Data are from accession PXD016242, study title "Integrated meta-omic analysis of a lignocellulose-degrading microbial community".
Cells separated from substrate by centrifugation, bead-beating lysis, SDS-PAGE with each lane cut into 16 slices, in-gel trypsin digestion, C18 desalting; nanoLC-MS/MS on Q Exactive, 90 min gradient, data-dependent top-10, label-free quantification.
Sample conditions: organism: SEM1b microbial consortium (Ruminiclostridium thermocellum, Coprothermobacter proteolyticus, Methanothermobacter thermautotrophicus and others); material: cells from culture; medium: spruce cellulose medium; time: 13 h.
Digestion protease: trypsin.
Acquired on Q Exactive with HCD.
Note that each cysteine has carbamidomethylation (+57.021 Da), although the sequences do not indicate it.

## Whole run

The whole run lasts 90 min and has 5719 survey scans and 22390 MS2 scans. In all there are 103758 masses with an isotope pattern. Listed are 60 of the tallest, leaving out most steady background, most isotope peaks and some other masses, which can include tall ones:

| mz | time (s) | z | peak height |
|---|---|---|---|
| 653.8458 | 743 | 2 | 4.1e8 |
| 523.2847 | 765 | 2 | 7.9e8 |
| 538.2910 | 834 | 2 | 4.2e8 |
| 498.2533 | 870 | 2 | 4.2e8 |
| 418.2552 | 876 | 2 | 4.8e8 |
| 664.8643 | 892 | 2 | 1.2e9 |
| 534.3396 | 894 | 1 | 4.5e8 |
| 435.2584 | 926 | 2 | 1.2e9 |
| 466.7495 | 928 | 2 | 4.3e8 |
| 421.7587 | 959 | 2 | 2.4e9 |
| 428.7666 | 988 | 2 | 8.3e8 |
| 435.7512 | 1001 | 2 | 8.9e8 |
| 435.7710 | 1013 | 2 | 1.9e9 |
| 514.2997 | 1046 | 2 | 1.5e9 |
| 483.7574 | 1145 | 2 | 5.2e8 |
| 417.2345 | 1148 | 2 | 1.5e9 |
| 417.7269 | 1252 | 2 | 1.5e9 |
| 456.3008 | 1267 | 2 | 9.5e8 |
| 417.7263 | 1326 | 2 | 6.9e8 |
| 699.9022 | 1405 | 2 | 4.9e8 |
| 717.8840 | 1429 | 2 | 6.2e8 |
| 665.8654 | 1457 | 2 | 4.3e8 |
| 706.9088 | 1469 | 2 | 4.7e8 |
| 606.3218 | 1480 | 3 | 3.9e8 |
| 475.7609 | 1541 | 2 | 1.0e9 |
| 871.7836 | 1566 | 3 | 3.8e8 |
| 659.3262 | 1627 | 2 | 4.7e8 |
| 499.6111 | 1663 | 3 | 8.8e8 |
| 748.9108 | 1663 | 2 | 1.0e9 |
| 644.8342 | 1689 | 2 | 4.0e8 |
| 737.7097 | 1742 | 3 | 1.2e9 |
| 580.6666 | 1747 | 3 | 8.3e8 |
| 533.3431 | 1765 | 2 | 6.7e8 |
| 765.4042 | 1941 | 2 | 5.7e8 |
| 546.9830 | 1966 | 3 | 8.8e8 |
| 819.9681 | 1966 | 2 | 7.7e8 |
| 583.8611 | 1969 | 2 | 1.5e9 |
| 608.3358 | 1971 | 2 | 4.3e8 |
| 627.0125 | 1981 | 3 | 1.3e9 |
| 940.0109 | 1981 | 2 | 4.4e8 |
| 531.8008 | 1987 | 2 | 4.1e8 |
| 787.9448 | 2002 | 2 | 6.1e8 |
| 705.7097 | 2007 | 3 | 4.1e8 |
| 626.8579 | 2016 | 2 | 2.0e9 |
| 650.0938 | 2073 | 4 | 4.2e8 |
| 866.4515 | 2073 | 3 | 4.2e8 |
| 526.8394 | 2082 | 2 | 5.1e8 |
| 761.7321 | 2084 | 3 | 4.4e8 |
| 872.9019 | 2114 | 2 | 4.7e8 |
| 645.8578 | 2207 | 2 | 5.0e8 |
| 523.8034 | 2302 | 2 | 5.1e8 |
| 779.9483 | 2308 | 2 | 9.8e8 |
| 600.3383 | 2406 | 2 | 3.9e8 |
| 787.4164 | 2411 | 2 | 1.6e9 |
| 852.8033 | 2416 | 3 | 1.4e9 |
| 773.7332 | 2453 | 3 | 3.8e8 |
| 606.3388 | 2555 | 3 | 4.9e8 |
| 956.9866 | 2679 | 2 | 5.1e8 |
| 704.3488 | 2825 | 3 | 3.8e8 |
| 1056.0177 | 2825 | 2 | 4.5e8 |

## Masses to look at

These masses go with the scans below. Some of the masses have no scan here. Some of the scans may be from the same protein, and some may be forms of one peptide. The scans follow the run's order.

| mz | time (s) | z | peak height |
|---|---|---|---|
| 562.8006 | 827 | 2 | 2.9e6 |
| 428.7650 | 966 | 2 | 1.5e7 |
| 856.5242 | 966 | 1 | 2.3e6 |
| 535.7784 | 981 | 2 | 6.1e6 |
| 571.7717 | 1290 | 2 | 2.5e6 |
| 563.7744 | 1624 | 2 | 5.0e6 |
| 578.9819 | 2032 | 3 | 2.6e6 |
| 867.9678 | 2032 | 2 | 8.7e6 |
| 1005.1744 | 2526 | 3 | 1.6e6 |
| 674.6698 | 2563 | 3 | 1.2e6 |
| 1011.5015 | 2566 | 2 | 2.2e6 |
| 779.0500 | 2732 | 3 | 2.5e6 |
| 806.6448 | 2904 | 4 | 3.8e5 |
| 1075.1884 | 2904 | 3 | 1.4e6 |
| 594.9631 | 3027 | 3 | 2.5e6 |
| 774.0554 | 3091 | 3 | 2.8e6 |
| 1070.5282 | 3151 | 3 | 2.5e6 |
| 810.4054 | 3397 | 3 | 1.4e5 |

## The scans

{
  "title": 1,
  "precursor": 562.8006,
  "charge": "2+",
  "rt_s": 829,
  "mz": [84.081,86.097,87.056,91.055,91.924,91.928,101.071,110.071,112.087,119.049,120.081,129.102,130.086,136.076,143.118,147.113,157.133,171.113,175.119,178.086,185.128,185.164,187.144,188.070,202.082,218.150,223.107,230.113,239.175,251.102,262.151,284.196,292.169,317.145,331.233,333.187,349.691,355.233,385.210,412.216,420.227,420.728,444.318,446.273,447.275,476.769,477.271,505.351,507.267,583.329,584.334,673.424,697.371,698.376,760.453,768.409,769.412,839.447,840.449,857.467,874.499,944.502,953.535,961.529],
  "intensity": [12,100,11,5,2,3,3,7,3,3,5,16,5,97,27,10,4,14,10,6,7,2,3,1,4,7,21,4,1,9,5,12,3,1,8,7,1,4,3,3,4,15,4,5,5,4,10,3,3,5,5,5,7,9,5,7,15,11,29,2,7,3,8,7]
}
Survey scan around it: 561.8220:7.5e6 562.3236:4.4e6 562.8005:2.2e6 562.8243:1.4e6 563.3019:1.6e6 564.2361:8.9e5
Candidate: YSNSTQILAK - confident
Source protein: Uncharacterized protein (Cthe_2679, A3DIU9, Acetivibrio thermocellus)
What each peak is: 147.11 is y1 +K; 218.15 is y2 +A; 331.23 is y3 +L; 444.32 is y4 +I; 673.42 is y6 +TQ; 760.45 is y7 +S; 874.50 is y8 +N; 961.53 is y9 +S; 251.10 is b2 +YS; 129.10 is y1-18; 130.09 is y1-17; 857.47 is y8-17; 944.50 is y9-17; 223.11 is a2; 157.13 is int(LA-28); 185.13 is int(LA); 202.08 is int(SN); 230.11 is int(TQ); 317.15 is int(STQ); 84.08 is Imm-K-17; 86.10 is Imm-L/I; 87.06 is Imm-N; 101.07 is Imm-Q; 136.08 is Imm-Y
Probable second peptide in the scan: GLIAANHLASR, charge 2, m/z 561.82; its peaks: 171.11 is b2; 175.12 is y1; 262.15 is y2; 284.20 is b3; 333.19 is y3; 355.23 is b4; 446.27 is y4; 583.33 is y5; 697.37 is y6; 768.41 is y7; 839.45 is y8

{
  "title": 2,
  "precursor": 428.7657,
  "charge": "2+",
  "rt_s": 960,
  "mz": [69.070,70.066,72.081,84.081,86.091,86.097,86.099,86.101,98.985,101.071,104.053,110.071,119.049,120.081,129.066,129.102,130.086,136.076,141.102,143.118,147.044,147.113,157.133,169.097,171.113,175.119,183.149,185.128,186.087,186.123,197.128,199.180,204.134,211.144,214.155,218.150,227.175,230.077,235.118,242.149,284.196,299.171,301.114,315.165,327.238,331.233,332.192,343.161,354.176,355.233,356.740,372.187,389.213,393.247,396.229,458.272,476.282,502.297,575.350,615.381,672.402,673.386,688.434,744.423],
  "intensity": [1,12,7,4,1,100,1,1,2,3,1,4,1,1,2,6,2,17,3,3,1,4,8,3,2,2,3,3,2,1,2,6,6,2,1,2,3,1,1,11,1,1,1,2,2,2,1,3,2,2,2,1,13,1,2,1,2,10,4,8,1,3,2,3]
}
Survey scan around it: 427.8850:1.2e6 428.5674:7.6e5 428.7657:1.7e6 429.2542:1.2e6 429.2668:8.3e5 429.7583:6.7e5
Candidate: AGILIGQGK - confident
Source protein: Glycerol-3-phosphate dehydrogenase [NAD(P)+] (gpsA, A3DE75, Acetivibrio thermocellus)
What each peak is: 147.11 is y1 +K; 204.13 is y2 +G; 332.19 is y3 +Q; 389.21 is y4 +G; 502.30 is y5 +I; 615.38 is y6 +L; 393.25 is y8^2+ +GI; 129.07 is b2 +AG; 242.15 is b3 +I; 355.23 is b4 +L; 129.10 is y1-18; 130.09 is y1-17; 186.12 is y2-18; 315.17 is y3-17; 372.19 is y4-17; 101.07 is a2; 214.16 is a3; 327.24 is a4; 143.12 is int(GI-28); 171.11 is int(GI); 186.09 is int(GQ); 199.18 is int(IL-28); 227.18 is int(IL); 284.20 is int(GIL); 299.17 is int(IGQ); 84.08 is Imm-K-17; 86.10 is Imm-L/I

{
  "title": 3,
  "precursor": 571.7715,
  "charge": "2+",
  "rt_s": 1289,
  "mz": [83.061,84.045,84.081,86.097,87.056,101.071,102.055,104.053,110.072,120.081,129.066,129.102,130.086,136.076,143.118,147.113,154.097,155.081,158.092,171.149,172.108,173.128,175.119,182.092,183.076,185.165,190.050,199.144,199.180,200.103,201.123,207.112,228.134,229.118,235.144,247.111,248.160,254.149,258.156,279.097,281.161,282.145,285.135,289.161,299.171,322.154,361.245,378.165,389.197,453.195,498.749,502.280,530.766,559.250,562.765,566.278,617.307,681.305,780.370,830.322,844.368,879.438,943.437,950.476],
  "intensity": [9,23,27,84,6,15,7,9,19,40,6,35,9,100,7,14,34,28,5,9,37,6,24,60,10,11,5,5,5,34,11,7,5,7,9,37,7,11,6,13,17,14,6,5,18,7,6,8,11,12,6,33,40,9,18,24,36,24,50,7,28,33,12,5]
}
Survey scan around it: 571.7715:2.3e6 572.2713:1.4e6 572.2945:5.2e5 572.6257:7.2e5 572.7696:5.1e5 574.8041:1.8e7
Candidate: QAVYDLMM(+15.99)R - probable; else QAVYDLM(+15.99)MR - unlikely
The fragments leave the site open.
Source protein: Glycerol-3-phosphate dehydrogenase [NAD(P)+] (gpsA, A3DE75, Acetivibrio thermocellus)
What each peak is (best match): 175.12 is y1 +R; 322.15 is y2 +M(+15.99); 453.20 is y3 +M; 566.28 is y4 +L; 681.31 is y5 +D; 844.37 is y6 +Y; 943.44 is y7 +V; 200.10 is b2 +QA; 299.17 is b3 +V; 158.09 is y1-17; 258.16 is y2-64; 389.20 is y3-64; 502.28 is y4-64; 617.31 is y5-64; 780.37 is y6-64; 879.44 is y7-64; 950.48 is y8-64; 182.09 is b2-18; 183.08 is b2-17; 281.16 is b3-18; 282.15 is b3-17; 559.25 is b5-18; 101.07 is a1; 172.11 is a2; 562.77 is precursor-18^2+; 201.12 is int(DL-28); 229.12 is int(DL); 279.10 is int(YD); 378.17 is int(VYD); 84.05 is Imm-Q-17; 86.10 is Imm-L/I; 104.05 is Imm-M; 136.08 is Imm-Y

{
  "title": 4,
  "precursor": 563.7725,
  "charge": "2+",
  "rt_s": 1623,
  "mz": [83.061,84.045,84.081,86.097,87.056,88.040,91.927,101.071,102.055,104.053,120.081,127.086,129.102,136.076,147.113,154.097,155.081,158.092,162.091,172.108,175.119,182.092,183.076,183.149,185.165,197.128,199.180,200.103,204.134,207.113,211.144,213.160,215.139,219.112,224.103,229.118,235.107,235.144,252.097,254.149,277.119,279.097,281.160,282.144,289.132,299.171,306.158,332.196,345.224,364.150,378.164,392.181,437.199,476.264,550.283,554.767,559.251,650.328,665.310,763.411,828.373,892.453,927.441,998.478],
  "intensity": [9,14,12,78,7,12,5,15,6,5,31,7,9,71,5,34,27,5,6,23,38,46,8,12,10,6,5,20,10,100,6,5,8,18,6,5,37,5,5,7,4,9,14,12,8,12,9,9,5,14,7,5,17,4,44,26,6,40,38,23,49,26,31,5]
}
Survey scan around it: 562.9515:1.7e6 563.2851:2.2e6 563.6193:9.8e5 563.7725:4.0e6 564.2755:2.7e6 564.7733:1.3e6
Compared with scan 3, this peptide measures about 16.00 Da lighter. Shared peaks include that scan's b2, b3 and y1. Moved by the same mass: that scan's y2 to 306.16, y3 to 437.20, y4 to 550.28, y5 to 665.31, y6 to 828.37.
Candidate: QAVYDLMMR - confident
Source protein: Glycerol-3-phosphate dehydrogenase [NAD(P)+] (gpsA, A3DE75, Acetivibrio thermocellus)
What each peak is: 175.12 is y1 +R; 306.16 is y2 +M; 437.20 is y3 +M; 550.28 is y4 +L; 665.31 is y5 +D; 828.37 is y6 +Y; 927.44 is y7 +V; 998.48 is y8 +A; 200.10 is b2 +QA; 299.17 is b3 +V; 158.09 is y1-17; 289.13 is y2-17; 182.09 is b2-18; 183.08 is b2-17; 281.16 is b3-18; 282.14 is b3-17; 559.25 is b5-18; 101.07 is a1; 172.11 is a2; 554.77 is precursor-18^2+; 229.12 is int(DL); 279.10 is int(YD); 378.16 is int(VYD); 392.18 is int(YDL); 84.05 is Imm-Q-17; 86.10 is Imm-L/I; 88.04 is Imm-D; 104.05 is Imm-M; 136.08 is Imm-Y

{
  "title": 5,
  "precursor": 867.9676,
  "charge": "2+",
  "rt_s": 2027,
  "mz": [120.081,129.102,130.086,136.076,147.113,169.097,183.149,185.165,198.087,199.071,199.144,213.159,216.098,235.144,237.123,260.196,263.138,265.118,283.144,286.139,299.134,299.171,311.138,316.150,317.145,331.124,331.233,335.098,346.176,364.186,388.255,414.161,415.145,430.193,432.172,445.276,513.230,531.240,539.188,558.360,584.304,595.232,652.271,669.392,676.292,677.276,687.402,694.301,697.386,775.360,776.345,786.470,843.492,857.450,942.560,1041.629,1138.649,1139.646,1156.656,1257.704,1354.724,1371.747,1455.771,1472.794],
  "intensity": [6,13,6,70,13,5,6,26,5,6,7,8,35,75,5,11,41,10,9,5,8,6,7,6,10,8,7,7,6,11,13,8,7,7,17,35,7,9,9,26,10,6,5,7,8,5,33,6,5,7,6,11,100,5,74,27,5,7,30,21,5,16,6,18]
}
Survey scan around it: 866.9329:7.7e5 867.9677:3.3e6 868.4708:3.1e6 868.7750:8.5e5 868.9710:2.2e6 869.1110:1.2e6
Candidate: VYTNTDVVGVELGGALK - confident
Source protein: Glycerol-3-phosphate dehydrogenase [NAD(P)+] (gpsA, A3DE75, Acetivibrio thermocellus)
What each peak is: 147.11 is y1 +K; 260.20 is y2 +L; 331.23 is y3 +A; 388.26 is y4 +G; 445.28 is y5 +G; 558.36 is y6 +L; 687.40 is y7 +E; 786.47 is y8 +V; 843.49 is y9 +G; 942.56 is y10 +V; 1041.63 is y11 +V; 1156.66 is y12 +D; 1257.70 is y13 +T; 1371.75 is y14 +N; 1472.79 is y15 +T; 263.14 is b2 +VY; 364.19 is b3 +T; 694.30 is b6 +NTD; 129.10 is y1-18; 130.09 is y1-17; 669.39 is y7-18; 1138.65 is y12-18; 1354.72 is y14-17; 1455.77 is y15-17; 346.18 is b3-18; 676.29 is b6-18; 677.28 is b6-17; 775.36 is b7-18; 776.35 is b7-17; 235.14 is a2; 198.09 is int(TN-18); 199.14 is int(VV); 216.10 is int(TN); 237.12 is int(YT-28); 265.12 is int(YT); 286.14 is int(GVE); 299.13 is int(TNT-18); 299.17 is int(LGGA); 316.15 is int(TDV); 317.15 is int(TNT); 331.12 is int(NTD); 430.19 is int(NTDV); 432.17 is int(TNTD); 136.08 is Imm-Y; 1139.65 is y12-18 13C

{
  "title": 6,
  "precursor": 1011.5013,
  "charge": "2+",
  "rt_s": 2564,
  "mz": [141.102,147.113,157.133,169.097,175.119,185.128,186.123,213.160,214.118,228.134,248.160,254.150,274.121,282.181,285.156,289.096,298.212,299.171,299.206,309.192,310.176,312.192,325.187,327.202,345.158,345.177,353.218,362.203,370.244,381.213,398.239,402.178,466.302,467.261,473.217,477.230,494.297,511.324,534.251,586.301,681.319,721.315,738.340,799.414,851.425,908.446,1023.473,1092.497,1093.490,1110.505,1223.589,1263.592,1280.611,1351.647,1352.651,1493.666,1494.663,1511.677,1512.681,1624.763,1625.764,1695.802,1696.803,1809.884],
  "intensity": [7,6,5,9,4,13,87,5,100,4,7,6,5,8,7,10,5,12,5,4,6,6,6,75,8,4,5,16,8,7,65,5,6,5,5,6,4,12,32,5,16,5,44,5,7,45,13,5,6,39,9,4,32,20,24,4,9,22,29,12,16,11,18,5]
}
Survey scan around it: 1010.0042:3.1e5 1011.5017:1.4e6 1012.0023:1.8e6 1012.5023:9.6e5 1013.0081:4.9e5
Candidate: NVIALCAGISDGLGFGDNTK - confident
Source protein: Glycerol-3-phosphate dehydrogenase [NAD(P)+] (gpsA, A3DE75, Acetivibrio thermocellus)
What each peak is: 147.11 is y1 +K; 248.16 is y2 +T; 362.20 is y3 +N; 477.23 is y4 +D; 534.25 is y5 +G; 681.32 is y6 +F; 738.34 is y7 +G; 851.43 is y8 +L; 908.45 is y9 +G; 1023.47 is y10 +D; 1110.51 is y11 +S; 1223.59 is y12 +I; 1280.61 is y13 +G; 1351.65 is y14 +A; 1511.68 is y15 +C; 1624.76 is y16 +L; 1695.80 is y17 +A; 214.12 is b2 +NV; 327.20 is b3 +I; 398.24 is b4 +A; 511.32 is b5 +L; 799.41 is b8 +CAG; 345.18 is y3-17; 721.32 is y7-17; 1092.50 is y11-18; 1263.59 is y13-17; 1493.67 is y15-18; 1494.66 is y15-17; 309.19 is b3-18; 310.18 is b3-17; 381.21 is b4-17; 494.30 is b5-17; 186.12 is a2; 299.21 is a3; 370.24 is a4; 157.13 is int(IA-28); 185.13 is int(IA); 213.16 is int(VI); 228.13 is int(GLG); 274.12 is int(LC); 289.10 is int(CAG); 298.21 is int(IAL); 345.16 is int(ALC); 402.18 is int(LCAG); 1352.65 is y14 13C; 1512.68 is y15 13C; 1625.76 is y16 13C; 1696.80 is y17 13C

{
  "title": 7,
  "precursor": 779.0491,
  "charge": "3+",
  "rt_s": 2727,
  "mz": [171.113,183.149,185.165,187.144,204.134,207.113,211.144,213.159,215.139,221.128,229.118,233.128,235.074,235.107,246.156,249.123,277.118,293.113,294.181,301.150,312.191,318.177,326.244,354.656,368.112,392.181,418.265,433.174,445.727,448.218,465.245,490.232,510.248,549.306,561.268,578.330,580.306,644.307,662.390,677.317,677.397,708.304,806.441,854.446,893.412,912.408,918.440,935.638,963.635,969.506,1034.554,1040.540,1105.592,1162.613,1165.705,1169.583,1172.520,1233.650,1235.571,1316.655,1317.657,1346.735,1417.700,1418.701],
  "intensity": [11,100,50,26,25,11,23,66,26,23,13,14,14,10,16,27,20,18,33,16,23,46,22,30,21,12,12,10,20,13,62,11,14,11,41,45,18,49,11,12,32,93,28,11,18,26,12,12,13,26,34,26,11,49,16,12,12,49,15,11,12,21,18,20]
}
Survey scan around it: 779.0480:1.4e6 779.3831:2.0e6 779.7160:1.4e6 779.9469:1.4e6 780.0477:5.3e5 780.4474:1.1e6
Candidate: KM(+15.99)DVAM(+15.99)PITFEAYEVLFNGK - confident
Source protein: Glycerol-3-phosphate dehydrogenase [NAD(P)+] (gpsA, A3DE75, Acetivibrio thermocellus)
What each peak is: 204.13 is y2 +GK; 318.18 is y3 +N; 465.25 is y4 +F; 233.13 is y4^2+; 578.33 is y5 +L; 677.40 is y6 +V; 806.44 is y7 +E; 969.51 is y8 +Y; 1040.54 is y9 +A; 1169.58 is y10 +E; 1316.66 is y11 +F; 1417.70 is y12 +T; 490.23 is b4; 561.27 is b5 +A; 708.30 is b6 +M(+15.99); 354.66 is b6^2+; 918.44 is b8 +PI; 510.25 is b9^2+ +T; 301.15 is y3-17; 448.22 is y4-17; 644.31 is b6-64; 854.45 is b8-64; 294.18 is int(PIT-18); 312.19 is int(PIT); 392.18 is int(YEV); 433.17 is int(M(+15.99)DVA); 1317.66 is y11 13C; 1418.70 is y12 13C

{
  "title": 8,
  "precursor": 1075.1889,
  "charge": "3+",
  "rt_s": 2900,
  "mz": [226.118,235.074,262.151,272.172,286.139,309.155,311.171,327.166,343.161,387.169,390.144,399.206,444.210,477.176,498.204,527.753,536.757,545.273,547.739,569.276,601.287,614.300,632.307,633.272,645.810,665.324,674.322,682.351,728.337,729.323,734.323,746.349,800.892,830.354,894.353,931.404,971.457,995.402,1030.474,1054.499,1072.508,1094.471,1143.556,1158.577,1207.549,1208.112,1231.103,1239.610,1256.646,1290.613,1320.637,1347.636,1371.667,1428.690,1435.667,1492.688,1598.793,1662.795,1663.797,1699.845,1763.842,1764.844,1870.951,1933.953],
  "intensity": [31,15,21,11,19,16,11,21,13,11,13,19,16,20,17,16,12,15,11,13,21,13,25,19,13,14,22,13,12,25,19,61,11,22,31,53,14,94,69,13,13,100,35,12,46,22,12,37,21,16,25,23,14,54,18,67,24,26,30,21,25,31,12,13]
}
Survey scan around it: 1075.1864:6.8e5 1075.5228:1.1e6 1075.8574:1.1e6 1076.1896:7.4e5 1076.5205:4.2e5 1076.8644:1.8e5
Candidate: LGVSM(+15.99)GANPQTFAGLTGIGDLIVTCTSM(+15.99)HSR - confident
Source protein: Glycerol-3-phosphate dehydrogenase [NAD(P)+] (gpsA, A3DE75, Acetivibrio thermocellus)
What each peak is: 262.15 is y2 +SR; 399.21 is y3 +H; 633.27 is y5 +SM(+15.99); 734.32 is y6 +T; 894.35 is y7 +C; 995.40 is y8 +T; 498.20 is y8^2+; 1094.47 is y9 +V; 547.74 is y9^2+; 1207.55 is y10 +I; 1320.64 is y11 +L; 1435.67 is y12 +D; 1492.69 is y13 +G; 1662.80 is y15 +GI; 1763.84 is y16 +T; 1933.95 is y18 +GL; 1239.61 is y23^2+; 632.31 is b7; 746.35 is b8 +N; 971.46 is b10 +PQ; 1072.51 is b11 +T; 1290.61 is b13 +FA; 1347.64 is b14 +G; 569.28 is y5-64; 830.35 is y7-64; 931.40 is y8-64; 1030.47 is y9-64; 1143.56 is y10-64; 1256.65 is y11-64; 1371.67 is y12-64; 1428.69 is y13-64; 1598.79 is y15-64; 1699.85 is y16-64; 1231.10 is y23-17^2+; 614.30 is b7-18; 682.35 is b8-64; 728.34 is b8-18; 729.32 is b8-17; 1054.50 is b11-18; 226.12 is int(PQ); 235.07 is int(SM(+15.99)); 286.14 is int(IGD); 309.16 is int(PQT-18); 327.17 is int(PQT); 343.16 is int(GIGD); 390.14 is int(M(+15.99)GAN); 545.27 is int(PQTFA); 1663.80 is y15 13C; 1764.84 is y16 13C

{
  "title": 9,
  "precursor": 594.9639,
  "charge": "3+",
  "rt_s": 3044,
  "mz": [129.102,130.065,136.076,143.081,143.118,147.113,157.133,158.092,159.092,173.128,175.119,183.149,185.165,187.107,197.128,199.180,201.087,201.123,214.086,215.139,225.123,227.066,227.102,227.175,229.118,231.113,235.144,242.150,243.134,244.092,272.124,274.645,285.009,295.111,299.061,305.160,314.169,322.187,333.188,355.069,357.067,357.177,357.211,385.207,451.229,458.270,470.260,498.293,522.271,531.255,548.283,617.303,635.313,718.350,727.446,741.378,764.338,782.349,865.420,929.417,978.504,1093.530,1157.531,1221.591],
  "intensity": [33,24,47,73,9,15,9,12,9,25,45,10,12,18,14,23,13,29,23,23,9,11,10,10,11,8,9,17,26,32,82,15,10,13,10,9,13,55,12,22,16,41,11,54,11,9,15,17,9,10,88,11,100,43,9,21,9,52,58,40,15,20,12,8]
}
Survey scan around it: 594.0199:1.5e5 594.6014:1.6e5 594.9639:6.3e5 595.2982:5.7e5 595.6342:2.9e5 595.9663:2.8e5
Candidate: AAELIQDIFM(+15.99)SPEFR - confident
Source protein: Glycerol-3-phosphate dehydrogenase [NAD(P)+] (gpsA, A3DE75, Acetivibrio thermocellus)
What each peak is: 175.12 is y1 +R; 322.19 is y2 +F; 451.23 is y3 +E; 548.28 is y4 +P; 274.65 is y4^2+; 635.31 is y5 +S; 782.35 is y6 +M(+15.99); 929.42 is y7 +F; 1157.53 is y9 +DI; 143.08 is b2 +AA; 272.12 is b3 +E; 385.21 is b4 +L; 498.29 is b5 +I; 741.38 is b7 +QD; 158.09 is y1-17; 305.16 is y2-17; 531.26 is y4-17; 617.30 is y5-18; 718.35 is y6-64; 764.34 is y6-18; 865.42 is y7-64; 978.50 is y8-64; 1093.53 is y9-64; 1221.59 is y10-64; 357.21 is a4; 199.18 is int(LI-28); 201.09 is int(AE); 201.12 is int(DI-28); 215.14 is int(EL-28); 225.12 is int(EL-18); 227.10 is int(PE); 227.18 is int(LI); 229.12 is int(DI); 242.15 is int(IQ); 243.13 is int(EL); 244.09 is int(QD); 295.11 is int(FM(+15.99)); 314.17 is int(AEL); 357.18 is int(IQD); 470.26 is int(LIQD)

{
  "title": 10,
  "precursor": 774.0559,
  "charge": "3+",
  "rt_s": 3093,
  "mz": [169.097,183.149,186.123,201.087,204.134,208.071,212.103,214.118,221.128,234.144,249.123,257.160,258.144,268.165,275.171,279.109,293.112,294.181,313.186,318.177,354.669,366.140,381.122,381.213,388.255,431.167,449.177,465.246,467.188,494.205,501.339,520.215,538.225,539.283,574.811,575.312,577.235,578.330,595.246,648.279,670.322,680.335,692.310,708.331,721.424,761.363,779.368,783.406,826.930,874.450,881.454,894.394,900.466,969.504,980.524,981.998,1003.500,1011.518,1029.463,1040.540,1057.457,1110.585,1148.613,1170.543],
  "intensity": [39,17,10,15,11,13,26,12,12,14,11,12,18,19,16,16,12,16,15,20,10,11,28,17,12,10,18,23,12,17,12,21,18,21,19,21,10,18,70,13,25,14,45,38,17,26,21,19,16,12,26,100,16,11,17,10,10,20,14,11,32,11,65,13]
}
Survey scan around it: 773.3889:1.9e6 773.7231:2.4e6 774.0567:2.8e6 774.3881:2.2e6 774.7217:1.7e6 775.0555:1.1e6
Candidate: KMDVAM(+15.99)PITFEAYEVLFNGK isolated at M+1 - possible; else KM(+15.99)DVAMPITFEAYEVLFNGK isolated at M+1 - possible
The fragments leave the site open.
Source protein: Glycerol-3-phosphate dehydrogenase [NAD(P)+] (gpsA, A3DE75, Acetivibrio thermocellus)
What each peak is (best match): 204.13 is y2 +GK; 318.18 is y3 +N; 465.25 is y4 +F; 578.33 is y5 +L; 969.50 is y8 +YEV; 1040.54 is y9 +A; 692.31 is b6; 1003.50 is b9 +PIT; 186.12 is y2-18

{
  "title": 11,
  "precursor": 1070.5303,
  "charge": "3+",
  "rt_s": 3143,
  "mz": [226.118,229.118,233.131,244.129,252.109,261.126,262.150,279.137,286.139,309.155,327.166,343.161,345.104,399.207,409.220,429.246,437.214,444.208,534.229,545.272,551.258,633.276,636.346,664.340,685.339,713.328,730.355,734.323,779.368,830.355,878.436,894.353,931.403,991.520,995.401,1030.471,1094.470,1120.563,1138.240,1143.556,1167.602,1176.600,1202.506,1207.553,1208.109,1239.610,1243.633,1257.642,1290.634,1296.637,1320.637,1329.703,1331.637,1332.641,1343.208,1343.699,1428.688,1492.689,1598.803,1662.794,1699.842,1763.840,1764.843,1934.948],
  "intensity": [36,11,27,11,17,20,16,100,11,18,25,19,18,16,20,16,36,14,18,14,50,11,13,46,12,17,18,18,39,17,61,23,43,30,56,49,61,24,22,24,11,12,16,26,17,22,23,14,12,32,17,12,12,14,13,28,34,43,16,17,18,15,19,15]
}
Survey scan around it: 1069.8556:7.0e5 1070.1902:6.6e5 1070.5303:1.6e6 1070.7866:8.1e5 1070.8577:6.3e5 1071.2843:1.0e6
Candidate: LGVSMGANPQTFAGLTGIGDLIVTCTSM(+15.99)HSR isolated at M+2 - confident
Source protein: Glycerol-3-phosphate dehydrogenase [NAD(P)+] (gpsA, A3DE75, Acetivibrio thermocellus)
What each peak is: 262.15 is y2 +SR; 399.21 is y3 +H; 633.28 is y5 +SM(+15.99); 734.32 is y6 +T; 894.35 is y7 +C; 995.40 is y8 +T; 1094.47 is y9 +V; 1207.55 is y10 +I; 1320.64 is y11 +L; 1492.69 is y13 +GD; 1662.79 is y15 +GI; 1763.84 is y16 +T; 1239.61 is y23^2+; 1296.64 is y24^2+ +N; 545.27 is b6; 730.36 is b8 +AN; 1331.64 is b14; 830.36 is y7-64; 931.40 is y8-64; 1030.47 is y9-64; 1143.56 is y10-64; 1428.69 is y13-64; 1598.80 is y15-64; 1699.84 is y16-64; 713.33 is b8-17; 226.12 is int(GVS-18); 244.13 is int(GVS); 286.14 is int(IGD); 309.16 is int(PQT-18); 327.17 is int(PQT); 343.16 is int(GIGD); 1332.64 is b14 13C; 1764.84 is y16 13C

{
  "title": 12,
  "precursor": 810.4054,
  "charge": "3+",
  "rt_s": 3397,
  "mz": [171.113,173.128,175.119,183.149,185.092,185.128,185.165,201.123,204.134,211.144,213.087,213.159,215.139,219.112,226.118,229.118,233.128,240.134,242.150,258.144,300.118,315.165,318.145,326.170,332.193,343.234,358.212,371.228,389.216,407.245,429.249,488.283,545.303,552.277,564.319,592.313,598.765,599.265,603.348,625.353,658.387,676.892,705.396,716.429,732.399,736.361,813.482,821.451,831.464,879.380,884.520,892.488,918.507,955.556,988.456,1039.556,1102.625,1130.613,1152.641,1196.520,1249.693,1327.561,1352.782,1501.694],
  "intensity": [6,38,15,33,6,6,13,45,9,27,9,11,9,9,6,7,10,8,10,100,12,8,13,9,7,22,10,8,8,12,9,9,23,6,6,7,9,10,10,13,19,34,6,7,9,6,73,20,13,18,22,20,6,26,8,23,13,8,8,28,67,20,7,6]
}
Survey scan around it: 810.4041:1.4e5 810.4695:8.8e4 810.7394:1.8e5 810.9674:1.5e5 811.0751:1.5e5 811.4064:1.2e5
Candidate: DDLRDTYPYGMFAAPLSEIVR - probable
Source protein: Phenylacetate-coenzyme A ligase (Cthe_0615, A3DD21, Acetivibrio thermocellus)
What each peak is: 175.12 is y1 +R; 603.35 is y5; 716.43 is y6 +L; 813.48 is y7 +P; 407.25 is y7^2+; 884.52 is y8 +A; 955.56 is y9 +A; 1102.63 is y10 +F; 879.38 is b7; 1196.52 is b10 +PYG; 598.77 is b10^2+; 1327.56 is b11 +M; 240.13 is int(AAP); 318.15 is int(PYG); 599.27 is b10^2+ 13C
Probable second peptide in the scan: SLGLPLFAYLGGVQGK, charge 2, m/z 810.47; its peaks: 201.12 is b2; 204.13 is y2; 258.14 is b3; 332.19 is y3; 371.23 is b4; 488.28 is y5; 545.30 is y6; 658.39 is y7; 821.45 is y8; 892.49 is y9; 1039.56 is y10; 1152.64 is y11; 1249.69 is y12

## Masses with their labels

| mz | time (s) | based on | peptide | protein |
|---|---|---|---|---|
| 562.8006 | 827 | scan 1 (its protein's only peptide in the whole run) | YSNSTQILAK | Uncharacterized protein (A3DIU9) (rests on one peptide) |
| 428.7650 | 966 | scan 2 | AGILIGQGK | gpsA |
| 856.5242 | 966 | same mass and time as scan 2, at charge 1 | AGILIGQGK | gpsA |
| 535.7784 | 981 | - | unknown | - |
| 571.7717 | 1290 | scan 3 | QAVYDLMM(+15.99)R (site uncertain) | gpsA |
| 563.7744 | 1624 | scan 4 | QAVYDLMMR | gpsA |
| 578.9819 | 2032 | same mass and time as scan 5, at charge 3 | VYTNTDVVGVELGGALK | gpsA |
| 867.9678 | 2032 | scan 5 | VYTNTDVVGVELGGALK | gpsA |
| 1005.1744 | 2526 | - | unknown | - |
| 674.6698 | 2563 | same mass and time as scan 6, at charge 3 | NVIALCAGISDGLGFGDNTK | gpsA |
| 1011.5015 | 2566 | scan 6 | NVIALCAGISDGLGFGDNTK | gpsA |
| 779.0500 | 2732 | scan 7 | KM(+15.99)DVAM(+15.99)PITFEAYEVLFNGK | gpsA |
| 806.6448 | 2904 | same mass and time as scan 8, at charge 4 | LGVSM(+15.99)GANPQTFAGLTGIGDLIVTCTSM(+15.99)HSR | gpsA |
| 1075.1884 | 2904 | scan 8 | LGVSM(+15.99)GANPQTFAGLTGIGDLIVTCTSM(+15.99)HSR | gpsA |
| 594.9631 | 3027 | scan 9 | AAELIQDIFM(+15.99)SPEFR | gpsA |
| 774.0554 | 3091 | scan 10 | KMDVAM(+15.99)PITFEAYEVLFNGK isolated at M+1 (site uncertain) | gpsA |
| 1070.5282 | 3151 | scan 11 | LGVSMGANPQTFAGLTGIGDLIVTCTSM(+15.99)HSR isolated at M+2 | gpsA |
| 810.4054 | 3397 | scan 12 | DDLRDTYPYGMFAAPLSEIVR | Phenylacetate-coenzyme A ligase (A3DD21) |

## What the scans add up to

- Scans 2, 3, 4, 5, 6, 7, 8, 9, 10 and 11: 7 peptides of Glycerol-3-phosphate dehydrogenase [NAD(P)+] (gpsA, A3DE75, Acetivibrio thermocellus). These scans cover residues 159-210, 224-254, 258-266, 294-313 and 317-325 of its 339 residues.